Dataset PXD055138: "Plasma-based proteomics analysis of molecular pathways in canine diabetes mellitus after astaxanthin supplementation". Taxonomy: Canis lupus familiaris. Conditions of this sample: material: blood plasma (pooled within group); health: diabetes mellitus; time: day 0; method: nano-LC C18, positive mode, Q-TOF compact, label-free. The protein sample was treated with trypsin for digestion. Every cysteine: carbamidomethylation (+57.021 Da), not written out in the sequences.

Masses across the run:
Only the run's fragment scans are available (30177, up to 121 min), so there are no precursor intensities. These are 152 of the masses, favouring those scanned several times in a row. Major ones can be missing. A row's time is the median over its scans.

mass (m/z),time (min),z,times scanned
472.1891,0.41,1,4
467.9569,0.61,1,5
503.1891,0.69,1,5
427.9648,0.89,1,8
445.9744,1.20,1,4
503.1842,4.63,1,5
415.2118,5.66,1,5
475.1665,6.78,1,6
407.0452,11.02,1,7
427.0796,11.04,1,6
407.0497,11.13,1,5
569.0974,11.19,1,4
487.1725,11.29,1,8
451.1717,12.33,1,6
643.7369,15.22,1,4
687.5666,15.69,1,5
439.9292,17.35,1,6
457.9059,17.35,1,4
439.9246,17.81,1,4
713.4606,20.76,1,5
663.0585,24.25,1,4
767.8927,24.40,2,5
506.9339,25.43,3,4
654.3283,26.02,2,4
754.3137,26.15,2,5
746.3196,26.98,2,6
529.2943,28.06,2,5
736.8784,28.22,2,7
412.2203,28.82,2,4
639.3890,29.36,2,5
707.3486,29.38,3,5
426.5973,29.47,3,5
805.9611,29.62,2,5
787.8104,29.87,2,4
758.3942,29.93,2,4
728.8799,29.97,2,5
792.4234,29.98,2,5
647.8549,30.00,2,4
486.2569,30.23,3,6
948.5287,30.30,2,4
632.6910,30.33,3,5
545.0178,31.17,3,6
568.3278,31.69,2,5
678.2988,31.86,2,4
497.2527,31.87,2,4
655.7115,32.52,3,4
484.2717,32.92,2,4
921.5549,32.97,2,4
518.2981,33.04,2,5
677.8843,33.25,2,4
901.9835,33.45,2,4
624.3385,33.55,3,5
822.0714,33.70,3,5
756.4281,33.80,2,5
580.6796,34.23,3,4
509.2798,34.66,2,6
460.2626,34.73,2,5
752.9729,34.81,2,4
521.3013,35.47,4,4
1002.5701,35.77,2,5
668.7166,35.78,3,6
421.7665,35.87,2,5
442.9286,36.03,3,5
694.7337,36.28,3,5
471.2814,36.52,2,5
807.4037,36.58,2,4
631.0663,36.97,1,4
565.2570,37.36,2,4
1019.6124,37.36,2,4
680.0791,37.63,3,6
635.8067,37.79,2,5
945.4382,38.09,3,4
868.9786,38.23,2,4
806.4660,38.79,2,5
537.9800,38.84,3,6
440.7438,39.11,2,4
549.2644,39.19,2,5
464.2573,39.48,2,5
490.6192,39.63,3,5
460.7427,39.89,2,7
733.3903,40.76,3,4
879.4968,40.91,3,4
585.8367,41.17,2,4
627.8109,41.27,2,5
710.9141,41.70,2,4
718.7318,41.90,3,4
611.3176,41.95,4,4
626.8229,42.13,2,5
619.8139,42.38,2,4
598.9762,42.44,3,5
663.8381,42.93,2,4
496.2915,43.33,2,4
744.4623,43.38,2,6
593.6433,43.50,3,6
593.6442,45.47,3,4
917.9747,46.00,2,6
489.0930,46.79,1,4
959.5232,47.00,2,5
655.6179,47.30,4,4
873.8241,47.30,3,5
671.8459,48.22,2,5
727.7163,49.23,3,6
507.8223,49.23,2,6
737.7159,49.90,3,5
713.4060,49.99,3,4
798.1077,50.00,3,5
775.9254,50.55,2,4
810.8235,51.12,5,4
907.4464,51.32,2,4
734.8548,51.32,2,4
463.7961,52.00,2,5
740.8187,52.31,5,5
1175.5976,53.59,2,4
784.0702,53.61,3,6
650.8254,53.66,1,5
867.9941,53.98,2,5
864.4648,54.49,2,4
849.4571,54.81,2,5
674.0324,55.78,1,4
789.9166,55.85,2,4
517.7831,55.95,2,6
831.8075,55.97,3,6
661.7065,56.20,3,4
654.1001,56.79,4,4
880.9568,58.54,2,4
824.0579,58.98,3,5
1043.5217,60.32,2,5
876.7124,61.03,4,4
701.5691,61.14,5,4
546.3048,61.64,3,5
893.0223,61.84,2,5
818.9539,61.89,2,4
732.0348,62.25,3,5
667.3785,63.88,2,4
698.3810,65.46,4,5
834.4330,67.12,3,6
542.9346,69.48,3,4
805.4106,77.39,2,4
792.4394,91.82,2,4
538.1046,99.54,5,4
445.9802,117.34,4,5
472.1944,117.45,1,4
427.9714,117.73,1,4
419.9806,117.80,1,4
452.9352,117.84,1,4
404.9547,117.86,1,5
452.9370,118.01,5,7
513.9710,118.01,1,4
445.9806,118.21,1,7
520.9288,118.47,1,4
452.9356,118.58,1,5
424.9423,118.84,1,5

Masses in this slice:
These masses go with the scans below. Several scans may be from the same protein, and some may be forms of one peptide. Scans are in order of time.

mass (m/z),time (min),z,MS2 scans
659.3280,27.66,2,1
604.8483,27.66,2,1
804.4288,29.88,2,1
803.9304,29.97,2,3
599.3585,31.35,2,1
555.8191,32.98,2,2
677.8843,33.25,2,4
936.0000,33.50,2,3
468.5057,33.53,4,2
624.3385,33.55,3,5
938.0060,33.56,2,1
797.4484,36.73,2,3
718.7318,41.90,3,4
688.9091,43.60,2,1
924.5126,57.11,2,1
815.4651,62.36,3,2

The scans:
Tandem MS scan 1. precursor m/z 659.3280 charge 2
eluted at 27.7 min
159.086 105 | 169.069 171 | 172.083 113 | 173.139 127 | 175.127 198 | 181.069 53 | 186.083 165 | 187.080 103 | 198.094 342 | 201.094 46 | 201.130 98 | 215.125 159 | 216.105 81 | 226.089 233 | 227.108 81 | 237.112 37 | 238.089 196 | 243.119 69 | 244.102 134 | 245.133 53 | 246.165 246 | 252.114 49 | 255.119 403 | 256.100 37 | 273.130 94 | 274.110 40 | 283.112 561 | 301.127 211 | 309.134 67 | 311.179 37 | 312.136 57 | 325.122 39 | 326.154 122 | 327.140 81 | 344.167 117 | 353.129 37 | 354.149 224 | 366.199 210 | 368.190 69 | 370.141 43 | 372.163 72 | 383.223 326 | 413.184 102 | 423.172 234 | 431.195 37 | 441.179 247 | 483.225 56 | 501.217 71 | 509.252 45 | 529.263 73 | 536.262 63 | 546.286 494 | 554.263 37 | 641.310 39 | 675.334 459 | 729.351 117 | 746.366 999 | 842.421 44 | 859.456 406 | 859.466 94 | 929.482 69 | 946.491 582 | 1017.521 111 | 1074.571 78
Best hit: EGGGASLAEYHAR
Certainty: 0.99
Fragment ions: 159.086 = a2, 169.069 = b2-H2O, 175.127 = y1, 187.080 = b2, 201.094 = int. AE, 201.130 = int. SL, 216.105 = a3, 226.089 = b3-H2O, 244.102 = b3, 246.165 = y2, 283.112 = b4-H2O, 301.127 = b4, 344.167 = a5, 354.149 = b5-H2O, 366.199 = y3-NH3, 372.163 = b5, 383.223 = y3, 441.179 = b6-H2O, 501.217 = int. AEYH, 509.252 = y9²⁺, 529.263 = y4-NH3, 546.286 = y4, 554.263 = b7-H2O, 675.334 = y5, 729.351 = y6-NH3, 746.366 = y6, 842.421 = y7-NH3, 859.456 = y7, 929.482 = y8-NH3, 946.491 = y8, 1017.521 = y9, 1074.571 = y10

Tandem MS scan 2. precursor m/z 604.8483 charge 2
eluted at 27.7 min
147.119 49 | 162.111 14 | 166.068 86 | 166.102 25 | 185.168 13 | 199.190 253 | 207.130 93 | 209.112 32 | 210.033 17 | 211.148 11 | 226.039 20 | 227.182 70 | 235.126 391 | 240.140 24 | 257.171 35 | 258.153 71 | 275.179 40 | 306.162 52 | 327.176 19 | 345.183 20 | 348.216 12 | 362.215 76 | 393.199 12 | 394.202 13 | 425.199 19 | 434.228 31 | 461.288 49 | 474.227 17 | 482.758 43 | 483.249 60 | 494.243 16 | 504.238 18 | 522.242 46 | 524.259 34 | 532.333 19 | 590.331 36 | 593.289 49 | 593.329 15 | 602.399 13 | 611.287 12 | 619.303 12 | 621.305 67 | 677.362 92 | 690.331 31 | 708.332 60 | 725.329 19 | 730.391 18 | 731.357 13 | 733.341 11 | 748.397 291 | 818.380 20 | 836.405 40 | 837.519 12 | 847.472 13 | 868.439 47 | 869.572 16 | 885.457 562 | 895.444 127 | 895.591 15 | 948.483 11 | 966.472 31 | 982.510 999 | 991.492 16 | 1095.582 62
Best hit: LLPHASEVSQK
Certainty: 0.99
Fragment ions: 147.119 = y1, 199.190 = a2, 207.130 = int. PH-CO, 211.148 = int. LP, 227.182 = b2, 235.126 = int. PH, 258.153 = y2-NH3, 275.179 = y2, 306.162 = int. PHA, 345.183 = y3-NH3, 362.215 = y3, 393.199 = int. PHAS, 434.228 = y8-H2O²⁺, 461.288 = b4, 482.758 = y9-H2O²⁺, 483.249 = y9-NH3²⁺, 522.242 = int. PHASE, 532.333 = b5, 590.331 = y5, 621.305 = int. PHASEV, 677.362 = y6, 730.391 = b7-H2O, 731.357 = y7-NH3, 748.397 = b7, 847.472 = b8, 868.439 = y8-NH3, 885.457 = y8, 982.510 = y9, 1095.582 = y10

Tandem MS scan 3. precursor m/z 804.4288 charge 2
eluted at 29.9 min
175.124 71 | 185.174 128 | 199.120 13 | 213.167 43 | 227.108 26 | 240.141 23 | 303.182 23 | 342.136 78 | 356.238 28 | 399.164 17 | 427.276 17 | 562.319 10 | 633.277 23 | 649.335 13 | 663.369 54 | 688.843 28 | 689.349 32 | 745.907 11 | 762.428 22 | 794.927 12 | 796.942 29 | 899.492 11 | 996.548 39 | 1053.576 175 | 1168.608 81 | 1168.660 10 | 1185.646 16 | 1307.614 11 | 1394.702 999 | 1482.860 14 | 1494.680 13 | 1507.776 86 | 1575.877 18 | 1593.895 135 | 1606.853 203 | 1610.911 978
Best hit: VLPEDGPHVTCVKR as its M+1 isotope
Certainty: 0.99
Fragment ions: 175.124 = y1, 185.174 = a2, 213.167 = b2, 227.108 = int. PE, 342.136 = int. PED, 562.319 = y4, 633.277 = int. PEDGPH, 649.335 = y11²⁺, 663.369 = y5, 688.843 = y12-H2O²⁺, 689.349 = y12-NH3²⁺, 745.907 = y13-NH3²⁺, 762.428 = y6, 794.927 = parent-H2O²⁺, 899.492 = y7, 996.548 = y8, 1053.576 = y9, 1168.608 = y10, 1394.702 = y12, 1507.776 = y13, 1606.853 = parent

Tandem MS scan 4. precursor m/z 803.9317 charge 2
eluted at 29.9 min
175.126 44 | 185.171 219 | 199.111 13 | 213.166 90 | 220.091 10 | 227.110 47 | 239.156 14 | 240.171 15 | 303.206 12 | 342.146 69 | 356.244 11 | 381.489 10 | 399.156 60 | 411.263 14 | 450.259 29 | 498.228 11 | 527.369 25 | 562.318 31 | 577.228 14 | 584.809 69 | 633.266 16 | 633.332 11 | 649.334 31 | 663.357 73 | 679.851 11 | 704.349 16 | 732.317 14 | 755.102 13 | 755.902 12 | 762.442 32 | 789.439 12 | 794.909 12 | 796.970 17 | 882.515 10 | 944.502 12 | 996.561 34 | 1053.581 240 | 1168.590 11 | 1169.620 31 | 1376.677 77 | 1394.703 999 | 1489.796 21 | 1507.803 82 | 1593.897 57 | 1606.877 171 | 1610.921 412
Best hit: VLPEDGPHVTCVKR
Certainty: 0.99
Fragment ions: 175.126 = y1, 185.171 = a2, 199.111 = int. PE-CO, 213.166 = b2, 227.110 = int. PE, 399.156 = int. PEDG, 450.259 = y7²⁺, 498.228 = int. HVTC, 562.318 = y4, 584.809 = y10²⁺, 633.266 = int. PEDGPH, 649.334 = y11²⁺, 663.357 = y5, 762.442 = y6, 794.909 = parent-H2O²⁺, 944.502 = b9, 996.561 = y8, 1053.581 = y9, 1168.590 = y10, 1376.677 = y12-H2O, 1394.703 = y12, 1489.796 = y13-H2O, 1507.803 = y13, 1606.877 = parent

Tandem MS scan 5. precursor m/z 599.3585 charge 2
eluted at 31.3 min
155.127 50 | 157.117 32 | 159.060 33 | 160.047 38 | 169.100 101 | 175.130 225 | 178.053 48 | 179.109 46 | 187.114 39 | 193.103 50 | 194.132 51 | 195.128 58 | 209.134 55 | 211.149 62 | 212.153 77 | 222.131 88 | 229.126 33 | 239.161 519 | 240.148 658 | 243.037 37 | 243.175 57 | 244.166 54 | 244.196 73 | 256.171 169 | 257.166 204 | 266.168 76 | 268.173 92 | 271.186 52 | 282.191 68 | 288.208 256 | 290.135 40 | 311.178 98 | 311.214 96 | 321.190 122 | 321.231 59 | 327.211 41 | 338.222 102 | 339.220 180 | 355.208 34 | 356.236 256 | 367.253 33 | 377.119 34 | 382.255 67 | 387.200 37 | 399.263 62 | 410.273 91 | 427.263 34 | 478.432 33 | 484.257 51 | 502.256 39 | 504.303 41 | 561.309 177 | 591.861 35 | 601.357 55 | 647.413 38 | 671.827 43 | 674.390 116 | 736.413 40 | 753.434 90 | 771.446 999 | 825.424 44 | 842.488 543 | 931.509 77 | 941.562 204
Best hit: QKVAPLGSELR
Certainty: 0.99
Fragment ions: 169.100 = int. AP, 211.149 = int. PL, 257.166 = b2, 268.173 = int. VAP, 271.186 = y2-NH3, 282.191 = int. APL, 288.208 = y2, 338.222 = b3-H2O, 355.208 = int. PLGS, 356.236 = b3, 387.200 = int. LGSE, 561.309 = y5, 674.390 = y6, 753.434 = y7-H2O, 771.446 = y7, 842.488 = y8, 941.562 = y9

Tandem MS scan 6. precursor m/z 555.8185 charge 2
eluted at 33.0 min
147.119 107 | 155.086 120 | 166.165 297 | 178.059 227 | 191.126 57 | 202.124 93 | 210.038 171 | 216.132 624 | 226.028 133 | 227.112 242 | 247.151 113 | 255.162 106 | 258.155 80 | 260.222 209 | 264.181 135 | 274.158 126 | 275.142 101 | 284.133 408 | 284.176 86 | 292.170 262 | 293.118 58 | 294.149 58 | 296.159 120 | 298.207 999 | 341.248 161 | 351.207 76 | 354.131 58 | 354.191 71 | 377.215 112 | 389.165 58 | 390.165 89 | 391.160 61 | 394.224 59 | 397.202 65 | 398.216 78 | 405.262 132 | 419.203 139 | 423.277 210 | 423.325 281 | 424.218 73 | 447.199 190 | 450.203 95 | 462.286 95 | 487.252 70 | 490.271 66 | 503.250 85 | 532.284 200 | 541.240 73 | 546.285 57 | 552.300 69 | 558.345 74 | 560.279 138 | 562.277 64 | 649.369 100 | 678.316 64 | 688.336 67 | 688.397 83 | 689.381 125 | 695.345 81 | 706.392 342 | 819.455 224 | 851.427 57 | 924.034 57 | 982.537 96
Best hit: KYLGPEYLK
Certainty: 0.99
Fragment ions: 147.119 = y1, 264.181 = a2, 274.158 = b2-H2O, 275.142 = b2-NH3, 292.170 = b2, 405.262 = b3, 423.277 = y3, 462.286 = b4, 552.300 = y4, 649.369 = y5, 688.397 = b6, 689.381 = y6-NH3, 706.392 = y6, 819.455 = y7, 851.427 = b7, 982.537 = y8

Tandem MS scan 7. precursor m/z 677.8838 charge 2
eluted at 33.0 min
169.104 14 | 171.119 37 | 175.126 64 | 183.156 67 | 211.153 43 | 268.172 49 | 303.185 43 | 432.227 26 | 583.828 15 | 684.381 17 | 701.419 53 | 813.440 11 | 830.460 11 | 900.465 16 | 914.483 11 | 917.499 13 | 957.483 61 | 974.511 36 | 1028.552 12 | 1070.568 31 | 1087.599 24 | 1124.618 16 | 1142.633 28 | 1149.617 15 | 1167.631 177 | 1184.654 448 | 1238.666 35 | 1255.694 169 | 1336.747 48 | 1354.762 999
Best hit: VAPLGSELREGAR
Certainty: 0.99
Fragment ions: 169.104 = int. AP, 171.119 = b2, 175.126 = y1, 268.172 = b3, 303.185 = y3, 432.227 = y4, 583.828 = y11-H2O²⁺, 684.381 = y6-NH3, 701.419 = y6, 813.440 = y7-NH3, 830.460 = y7, 900.465 = y8-NH3, 917.499 = y8, 957.483 = y9-NH3, 974.511 = y9, 1070.568 = y10-NH3, 1087.599 = y10, 1167.631 = y11-NH3, 1184.654 = y11, 1238.666 = y12-NH3, 1255.694 = y12, 1354.762 = parent

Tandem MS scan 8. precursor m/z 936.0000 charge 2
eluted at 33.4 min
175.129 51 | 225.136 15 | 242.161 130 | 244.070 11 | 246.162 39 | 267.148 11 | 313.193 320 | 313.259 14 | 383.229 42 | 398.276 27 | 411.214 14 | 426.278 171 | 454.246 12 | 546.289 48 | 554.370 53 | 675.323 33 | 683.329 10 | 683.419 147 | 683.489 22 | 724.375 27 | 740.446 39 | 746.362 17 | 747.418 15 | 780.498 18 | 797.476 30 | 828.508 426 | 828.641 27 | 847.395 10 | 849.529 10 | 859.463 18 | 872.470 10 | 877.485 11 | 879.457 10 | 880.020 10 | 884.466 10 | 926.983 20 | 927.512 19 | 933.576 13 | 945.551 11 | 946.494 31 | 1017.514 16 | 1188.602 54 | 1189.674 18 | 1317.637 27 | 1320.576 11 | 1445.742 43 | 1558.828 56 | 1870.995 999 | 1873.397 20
Against scan 1, this peptide measures about 553.34 Da heavier. The peaks in common include that scan's y2, y3, y4, y5, y6, y7, y8 and y9.
Best hit: LQALKEGGGASLAEYHAR
Certainty: 0.99
Fragment ions: 242.161 = b2, 246.162 = y2, 313.193 = b3, 383.229 = y3, 426.278 = b4, 546.289 = y4, 554.370 = b5, 675.323 = y5, 683.419 = b6, 740.446 = b7, 746.362 = y6, 797.476 = b8, 859.463 = y7, 879.457 = y17²⁺, 926.983 = parent-H2O²⁺, 927.512 = parent-NH3²⁺, 946.494 = y8, 1017.514 = y9, 1188.602 = y12, 1317.637 = y13, 1445.742 = y14, 1558.828 = y15, 1870.995 = parent

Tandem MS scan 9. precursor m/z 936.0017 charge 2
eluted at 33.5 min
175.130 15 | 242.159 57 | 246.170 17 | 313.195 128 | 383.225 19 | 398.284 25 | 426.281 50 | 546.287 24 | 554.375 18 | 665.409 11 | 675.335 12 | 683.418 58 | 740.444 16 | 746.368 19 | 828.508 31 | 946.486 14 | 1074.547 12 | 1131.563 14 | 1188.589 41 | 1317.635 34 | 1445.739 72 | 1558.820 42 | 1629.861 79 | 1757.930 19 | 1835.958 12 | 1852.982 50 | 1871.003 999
The same precursor as scan 8 and at about the same time. Recurring here: that scan's y4, y5, y6, y8, y12, y13, y14 and y15.
Best hit: LQALKEGGGASLAEYHAR
Certainty: 0.99
Fragment ions: 242.159 = b2, 313.195 = b3, 383.225 = y3, 398.284 = a4, 426.281 = b4, 546.287 = y4, 554.375 = b5, 665.409 = b6-H2O, 675.335 = y5, 683.418 = b6, 740.444 = b7, 746.368 = y6, 946.486 = y8, 1074.547 = y10, 1131.563 = y11, 1188.589 = y12, 1317.635 = y13, 1445.739 = y14, 1558.820 = y15, 1629.861 = y16, 1757.930 = y17, 1871.003 = parent

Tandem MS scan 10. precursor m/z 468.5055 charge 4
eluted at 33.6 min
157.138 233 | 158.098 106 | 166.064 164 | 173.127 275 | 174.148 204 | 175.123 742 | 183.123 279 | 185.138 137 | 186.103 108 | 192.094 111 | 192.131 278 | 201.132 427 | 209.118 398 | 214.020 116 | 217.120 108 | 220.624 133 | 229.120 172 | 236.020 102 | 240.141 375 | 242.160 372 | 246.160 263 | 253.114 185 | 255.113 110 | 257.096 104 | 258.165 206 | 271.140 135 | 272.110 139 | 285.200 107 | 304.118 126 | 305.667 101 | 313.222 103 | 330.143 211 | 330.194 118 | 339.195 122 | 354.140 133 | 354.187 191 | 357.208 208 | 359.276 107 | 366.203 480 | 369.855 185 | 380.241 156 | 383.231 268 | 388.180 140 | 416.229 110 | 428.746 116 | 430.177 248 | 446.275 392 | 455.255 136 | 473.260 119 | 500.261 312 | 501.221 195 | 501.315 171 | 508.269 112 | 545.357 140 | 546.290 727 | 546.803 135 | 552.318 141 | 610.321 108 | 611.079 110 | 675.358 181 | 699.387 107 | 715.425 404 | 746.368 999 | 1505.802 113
The same neutral mass as scan 8, at another charge and at about the same time. The peaks in common include that scan's y2, y4 and y6.
Best hit: LQALKEGGGASLAEYHAR
Certainty: 0.60
Other contenders: something unlisted, probability 0.40
Fragment ions: 158.098 = y1-NH3, 175.123 = y1, 246.160 = y2, 285.200 = a3, 313.222 = int. ALK, 366.203 = y3-NH3, 430.177 = int. EYH, 500.261 = y9-H2O²⁺, 546.290 = y4, 746.368 = y6

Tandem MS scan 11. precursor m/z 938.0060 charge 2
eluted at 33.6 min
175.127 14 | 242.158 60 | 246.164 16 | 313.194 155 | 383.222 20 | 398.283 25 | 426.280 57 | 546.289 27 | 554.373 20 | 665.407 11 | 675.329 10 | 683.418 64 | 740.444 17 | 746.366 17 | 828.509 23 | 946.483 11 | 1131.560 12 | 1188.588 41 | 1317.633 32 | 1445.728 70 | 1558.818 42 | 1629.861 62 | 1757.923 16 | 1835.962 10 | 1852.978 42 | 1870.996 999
Best hit: LEALKEGGGASLAEYHAR as its M+3 isotope
Certainty: 0.99
Fragment ions: 383.222 = y3, 546.289 = y4, 675.329 = y5, 746.366 = y6, 946.483 = y8, 1131.560 = y11, 1188.588 = y12, 1317.633 = y13, 1445.728 = y14, 1558.818 = y15, 1629.861 = y16

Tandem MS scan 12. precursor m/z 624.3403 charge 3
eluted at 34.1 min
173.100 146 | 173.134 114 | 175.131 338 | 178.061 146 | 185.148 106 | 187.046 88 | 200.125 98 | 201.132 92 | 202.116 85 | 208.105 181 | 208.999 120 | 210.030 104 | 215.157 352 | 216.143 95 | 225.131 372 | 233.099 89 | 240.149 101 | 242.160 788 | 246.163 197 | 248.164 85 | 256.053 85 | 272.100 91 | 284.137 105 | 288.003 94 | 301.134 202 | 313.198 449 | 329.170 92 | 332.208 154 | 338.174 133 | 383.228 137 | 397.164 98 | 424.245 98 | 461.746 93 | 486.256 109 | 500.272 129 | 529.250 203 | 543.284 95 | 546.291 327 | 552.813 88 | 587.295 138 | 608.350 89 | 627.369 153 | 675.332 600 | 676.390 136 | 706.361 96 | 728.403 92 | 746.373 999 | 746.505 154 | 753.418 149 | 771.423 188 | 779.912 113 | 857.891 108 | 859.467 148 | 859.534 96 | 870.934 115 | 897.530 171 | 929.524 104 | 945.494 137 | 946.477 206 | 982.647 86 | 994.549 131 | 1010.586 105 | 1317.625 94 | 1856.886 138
Same neutral mass as scan 9, at another charge. The peaks in common include scan 9's b2, b3, y3, y4, y5, y6, y8 and y13.
Best hit: LQALKEGGGASLAEYHAR
Certainty: 0.99
Fragment ions: 173.134 = int. SL-CO, 201.132 = int. SL, 225.131 = b2-NH3, 242.160 = b2, 246.163 = y2, 301.134 = int. YH, 313.198 = b3, 329.170 = y5-H2O²⁺, 338.174 = y5²⁺, 383.228 = y3, 500.272 = y9-H2O²⁺, 529.250 = y4-NH3, 546.291 = y4, 675.332 = y5, 746.373 = y6, 771.423 = y15-NH3²⁺, 779.912 = y15²⁺, 859.467 = y7, 870.934 = y17-NH3²⁺, 946.477 = y8, 994.549 = b11-H2O, 1317.625 = y13

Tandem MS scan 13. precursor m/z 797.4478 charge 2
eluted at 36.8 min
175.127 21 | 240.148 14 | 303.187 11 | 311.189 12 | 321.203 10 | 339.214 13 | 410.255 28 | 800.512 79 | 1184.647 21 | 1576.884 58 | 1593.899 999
Relative to scan 7, this peptide measures about 239.13 Da heavier. The peaks in common include scan 7's y3 and y11. Moved by the same mass: scan 7's b2 to 410.255 (b4 here).
Best hit: [Gln->pyro-Glu]-QKVAPLGSELREGAR
Certainty: 0.60
Other contenders: something unlisted, probability 0.40
Fragment ions: 303.187 = y3, 321.203 = b3-H2O, 339.214 = b3, 410.255 = b4, 1184.647 = y11

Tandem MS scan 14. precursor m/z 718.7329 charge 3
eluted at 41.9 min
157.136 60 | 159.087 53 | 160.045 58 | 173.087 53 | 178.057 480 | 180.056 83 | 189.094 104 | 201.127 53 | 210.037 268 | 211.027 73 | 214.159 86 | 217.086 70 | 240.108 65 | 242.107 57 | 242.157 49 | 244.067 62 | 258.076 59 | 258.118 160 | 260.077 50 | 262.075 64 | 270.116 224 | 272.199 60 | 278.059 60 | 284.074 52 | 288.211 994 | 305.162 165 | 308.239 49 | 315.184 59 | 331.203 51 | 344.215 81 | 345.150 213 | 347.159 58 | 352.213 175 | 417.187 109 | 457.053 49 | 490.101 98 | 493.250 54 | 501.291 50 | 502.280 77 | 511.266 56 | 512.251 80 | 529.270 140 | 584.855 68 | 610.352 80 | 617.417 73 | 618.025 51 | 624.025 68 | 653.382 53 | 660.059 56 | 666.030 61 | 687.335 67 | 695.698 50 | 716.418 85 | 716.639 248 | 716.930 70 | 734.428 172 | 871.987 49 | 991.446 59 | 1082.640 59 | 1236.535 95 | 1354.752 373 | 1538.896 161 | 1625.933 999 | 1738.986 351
Best hit: ASEQLSALGEKARPALEDLR
Certainty: 0.90
Fragment ions: 189.094 = int. SE-CO, 201.127 = int. LS, 214.159 = int. QL-CO, 217.086 = int. SE, 242.157 = int. QL, 258.118 = y4-NH3²⁺, 270.116 = b3-H2O, 288.211 = y2, 345.150 = int. SEQ, 511.266 = b5-H2O, 512.251 = b5-NH3, 529.270 = b5, 584.855 = y10²⁺, 687.335 = b7, 716.418 = y6, 734.428 = y13²⁺, 1354.752 = y12, 1538.896 = y14, 1625.933 = y15, 1738.986 = y16

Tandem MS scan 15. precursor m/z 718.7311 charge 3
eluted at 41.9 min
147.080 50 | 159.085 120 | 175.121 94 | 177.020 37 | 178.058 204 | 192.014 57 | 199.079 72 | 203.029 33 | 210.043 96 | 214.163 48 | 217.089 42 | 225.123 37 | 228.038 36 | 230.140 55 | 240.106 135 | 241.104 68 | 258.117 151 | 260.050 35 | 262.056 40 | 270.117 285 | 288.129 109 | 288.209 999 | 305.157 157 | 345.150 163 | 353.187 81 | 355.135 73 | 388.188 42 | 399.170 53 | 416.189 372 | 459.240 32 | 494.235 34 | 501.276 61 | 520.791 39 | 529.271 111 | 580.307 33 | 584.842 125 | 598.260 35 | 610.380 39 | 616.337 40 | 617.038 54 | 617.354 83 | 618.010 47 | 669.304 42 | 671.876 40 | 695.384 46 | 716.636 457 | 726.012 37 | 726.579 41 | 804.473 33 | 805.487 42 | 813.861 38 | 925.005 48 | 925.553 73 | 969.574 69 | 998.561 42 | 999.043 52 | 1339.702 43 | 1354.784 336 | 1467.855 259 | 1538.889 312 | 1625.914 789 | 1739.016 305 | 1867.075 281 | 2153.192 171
Same precursor as scan 14 and at about the same time. Shared peaks include that scan's b5, y2, y10²⁺, y14, y15 and y16.
Best hit: ASEQLSALGEKARPALEDLR
Certainty: 0.99
Fragment ions: 159.085 = b2, 175.121 = y1, 199.079 = int. SE-H2O, 217.089 = int. SE, 240.106 = int. EQ-H2O, 258.117 = int. EQ, 270.117 = b3-H2O, 288.129 = b3, 288.209 = y2, 345.150 = int. SEQ, 388.188 = a4, 399.170 = b4-NH3, 416.189 = b4, 501.276 = a5, 520.791 = y9²⁺, 529.271 = b5, 584.842 = y10²⁺, 669.304 = b7-H2O, 804.473 = y15-H2O²⁺, 925.005 = b18-H2O²⁺, 925.553 = y17-NH3²⁺, 969.574 = y8, 998.561 = y18²⁺, 1354.784 = y12, 1467.855 = y13, 1538.889 = y14, 1625.914 = y15, 1739.016 = y16, 1867.075 = y17

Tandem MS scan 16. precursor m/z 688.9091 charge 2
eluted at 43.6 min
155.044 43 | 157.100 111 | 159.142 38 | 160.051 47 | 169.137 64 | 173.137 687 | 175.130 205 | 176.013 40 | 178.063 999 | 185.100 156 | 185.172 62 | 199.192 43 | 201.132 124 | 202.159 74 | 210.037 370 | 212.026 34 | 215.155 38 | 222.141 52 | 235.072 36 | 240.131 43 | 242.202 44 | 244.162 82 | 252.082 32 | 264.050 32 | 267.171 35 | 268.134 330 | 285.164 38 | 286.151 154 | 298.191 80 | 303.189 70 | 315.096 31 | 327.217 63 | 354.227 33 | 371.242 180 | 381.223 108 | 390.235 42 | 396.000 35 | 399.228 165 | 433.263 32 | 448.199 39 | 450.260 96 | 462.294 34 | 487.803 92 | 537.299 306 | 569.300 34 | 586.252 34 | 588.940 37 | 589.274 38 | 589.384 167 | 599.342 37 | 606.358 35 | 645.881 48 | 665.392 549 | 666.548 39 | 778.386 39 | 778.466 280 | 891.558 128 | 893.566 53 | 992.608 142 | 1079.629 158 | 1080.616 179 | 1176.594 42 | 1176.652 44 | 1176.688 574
Best hit: SLPSTLIKSFQR
Certainty: 0.99
Fragment ions: 173.137 = a2, 201.132 = b2, 286.151 = y2-NH3, 298.191 = b3, 303.189 = y2, 381.223 = y6-NH3²⁺, 399.228 = int. LPST, 450.260 = y3, 487.803 = y8-H2O²⁺, 537.299 = y4, 599.342 = b6, 665.392 = y5, 778.466 = y6, 891.558 = y7, 992.608 = y8, 1079.629 = y9, 1080.616 = y9+i, 1176.688 = y10

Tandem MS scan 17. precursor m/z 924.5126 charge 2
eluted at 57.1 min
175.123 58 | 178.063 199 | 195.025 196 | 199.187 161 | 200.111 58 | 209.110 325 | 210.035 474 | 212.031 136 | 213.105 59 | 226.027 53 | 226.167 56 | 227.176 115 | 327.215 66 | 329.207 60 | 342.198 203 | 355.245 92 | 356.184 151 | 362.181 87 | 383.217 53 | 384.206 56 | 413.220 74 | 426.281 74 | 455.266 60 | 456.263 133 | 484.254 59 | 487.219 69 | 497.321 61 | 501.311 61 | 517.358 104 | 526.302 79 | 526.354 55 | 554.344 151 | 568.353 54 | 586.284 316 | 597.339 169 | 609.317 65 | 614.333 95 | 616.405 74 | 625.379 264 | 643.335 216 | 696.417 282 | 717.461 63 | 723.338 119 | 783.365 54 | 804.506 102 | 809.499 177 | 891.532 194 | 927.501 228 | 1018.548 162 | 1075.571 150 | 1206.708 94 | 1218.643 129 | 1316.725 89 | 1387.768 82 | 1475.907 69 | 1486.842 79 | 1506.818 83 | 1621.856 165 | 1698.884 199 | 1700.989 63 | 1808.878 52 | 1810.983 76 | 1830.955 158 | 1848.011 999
Best hit: LLDNWDSLSSTVTKLR
Certainty: 0.99
Fragment ions: 175.123 = y1, 199.187 = a2, 227.176 = b2, 342.198 = b3, 456.263 = b4, 517.358 = y4, 616.405 = y5, 717.461 = y6, 804.506 = y7, 891.532 = y8, 1206.708 = y11, 1506.818 = y13, 1621.856 = y14, 1848.011 = parent

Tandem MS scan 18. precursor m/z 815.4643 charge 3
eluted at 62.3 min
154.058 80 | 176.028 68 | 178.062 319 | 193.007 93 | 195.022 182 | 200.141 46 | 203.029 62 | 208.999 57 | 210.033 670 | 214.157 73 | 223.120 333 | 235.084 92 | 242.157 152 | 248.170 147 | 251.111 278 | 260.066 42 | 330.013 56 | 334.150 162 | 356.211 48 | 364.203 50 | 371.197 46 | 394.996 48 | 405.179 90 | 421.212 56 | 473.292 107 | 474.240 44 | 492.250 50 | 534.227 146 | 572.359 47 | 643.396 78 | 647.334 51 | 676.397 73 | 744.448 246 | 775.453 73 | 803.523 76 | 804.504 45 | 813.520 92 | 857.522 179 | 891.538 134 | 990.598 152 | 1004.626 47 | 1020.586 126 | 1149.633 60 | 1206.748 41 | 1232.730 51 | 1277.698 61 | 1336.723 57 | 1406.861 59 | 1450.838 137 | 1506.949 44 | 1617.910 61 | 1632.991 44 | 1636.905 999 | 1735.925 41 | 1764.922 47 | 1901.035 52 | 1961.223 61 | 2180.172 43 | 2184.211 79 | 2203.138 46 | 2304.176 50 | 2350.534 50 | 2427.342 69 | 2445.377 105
Best hit: QLNLKLLDNWDSLSSTVTKLR
Certainty: 0.60
Other contenders: something unlisted, probability 0.40
Fragment ions: 200.141 = y3-NH3²⁺, 214.157 = a2, 242.157 = b2, 804.504 = y7, 891.538 = y8, 1004.626 = y9, 1336.723 = b11-NH3

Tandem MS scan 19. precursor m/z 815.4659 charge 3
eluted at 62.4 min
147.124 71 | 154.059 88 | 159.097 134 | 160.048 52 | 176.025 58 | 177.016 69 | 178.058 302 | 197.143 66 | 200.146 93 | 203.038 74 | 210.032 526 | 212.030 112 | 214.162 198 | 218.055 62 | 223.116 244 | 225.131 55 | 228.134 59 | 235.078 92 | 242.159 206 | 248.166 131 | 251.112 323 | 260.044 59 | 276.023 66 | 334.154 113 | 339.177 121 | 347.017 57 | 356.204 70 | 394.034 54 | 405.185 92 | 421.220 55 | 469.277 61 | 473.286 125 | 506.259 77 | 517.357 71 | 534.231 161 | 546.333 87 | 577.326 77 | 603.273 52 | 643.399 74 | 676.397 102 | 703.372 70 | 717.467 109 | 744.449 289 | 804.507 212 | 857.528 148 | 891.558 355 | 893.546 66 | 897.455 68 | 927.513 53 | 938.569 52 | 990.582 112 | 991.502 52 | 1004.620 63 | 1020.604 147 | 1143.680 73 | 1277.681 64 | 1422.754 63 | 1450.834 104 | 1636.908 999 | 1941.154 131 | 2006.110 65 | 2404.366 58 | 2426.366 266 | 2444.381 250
Against scan 17, this peptide measures about 596.37 Da heavier. Shared peaks include that scan's y4, y6 and y7. Shifted by that mass: scan 17's b3 to 938.569 (b8 here).
Best hit: QLNLKLLDNWDSLSSTVTKLR
Certainty: 0.99
Fragment ions: 200.146 = y3-NH3²⁺, 214.162 = a2, 225.131 = b2-NH3, 242.159 = b2, 339.177 = b3-NH3, 356.204 = b3, 469.277 = b4, 517.357 = y4, 546.333 = y10²⁺, 717.467 = y6, 804.507 = y7, 891.558 = y8, 938.569 = b8, 1004.620 = y9, 1422.754 = b12-H2O, 2444.381 = parent

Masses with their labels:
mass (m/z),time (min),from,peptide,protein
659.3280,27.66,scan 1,EGGGASLAEYHAR,APOA1
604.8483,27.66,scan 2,LLPHASEVSQK,APOA4
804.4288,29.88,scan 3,VLPEDGPHVTCVKR as its M+1 isotope,Transferrin-like domain-containing protein (A0A8I3QAD7)
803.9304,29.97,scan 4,VLPEDGPHVTCVKR,Transferrin-like domain-containing protein (A0A8I3QAD7)
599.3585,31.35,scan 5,QKVAPLGSELR,APOA1
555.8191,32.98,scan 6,KYLGPEYLK,a variant or close relative of Transferrin-like domain-containing protein (A0A8I3QAD7)
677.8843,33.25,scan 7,VAPLGSELREGAR,APOA1
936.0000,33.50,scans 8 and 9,LQALKEGGGASLAEYHAR,a variant or close relative of APOA1
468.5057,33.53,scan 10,LQALKEGGGASLAEYHAR (uncertain),"a variant or close relative of APOA1, if the peptide is right"
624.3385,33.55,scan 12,LQALKEGGGASLAEYHAR,a variant or close relative of APOA1
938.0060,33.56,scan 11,LEALKEGGGASLAEYHAR as its M+3 isotope,APOA1
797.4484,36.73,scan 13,[Gln->pyro-Glu]-QKVAPLGSELREGAR (uncertain),"APOA1, if the peptide is right"
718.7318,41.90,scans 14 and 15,ASEQLSALGEKARPALEDLR,APOA1
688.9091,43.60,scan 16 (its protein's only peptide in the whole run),SLPSTLIKSFQR,Ig-like domain-containing protein (A0A8I3NNP1) (rests on one peptide)
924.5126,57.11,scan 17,LLDNWDSLSSTVTKLR,APOA1
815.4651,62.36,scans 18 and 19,QLNLKLLDNWDSLSSTVTKLR,APOA1

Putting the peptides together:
- Scans 1, 5, 7, 8, 9, 11, 12, 14, 15, 17 and 19: 8 peptides of Apolipoprotein A-I (APOA1, P02648) or of its close relatives. Scans 10, 13 and 18 may belong here too.
- Scans 3, 4 and 6: 2 peptides of Transferrin-like domain-containing protein (LOC477072, A0A8I3QAD7) or of its close relatives.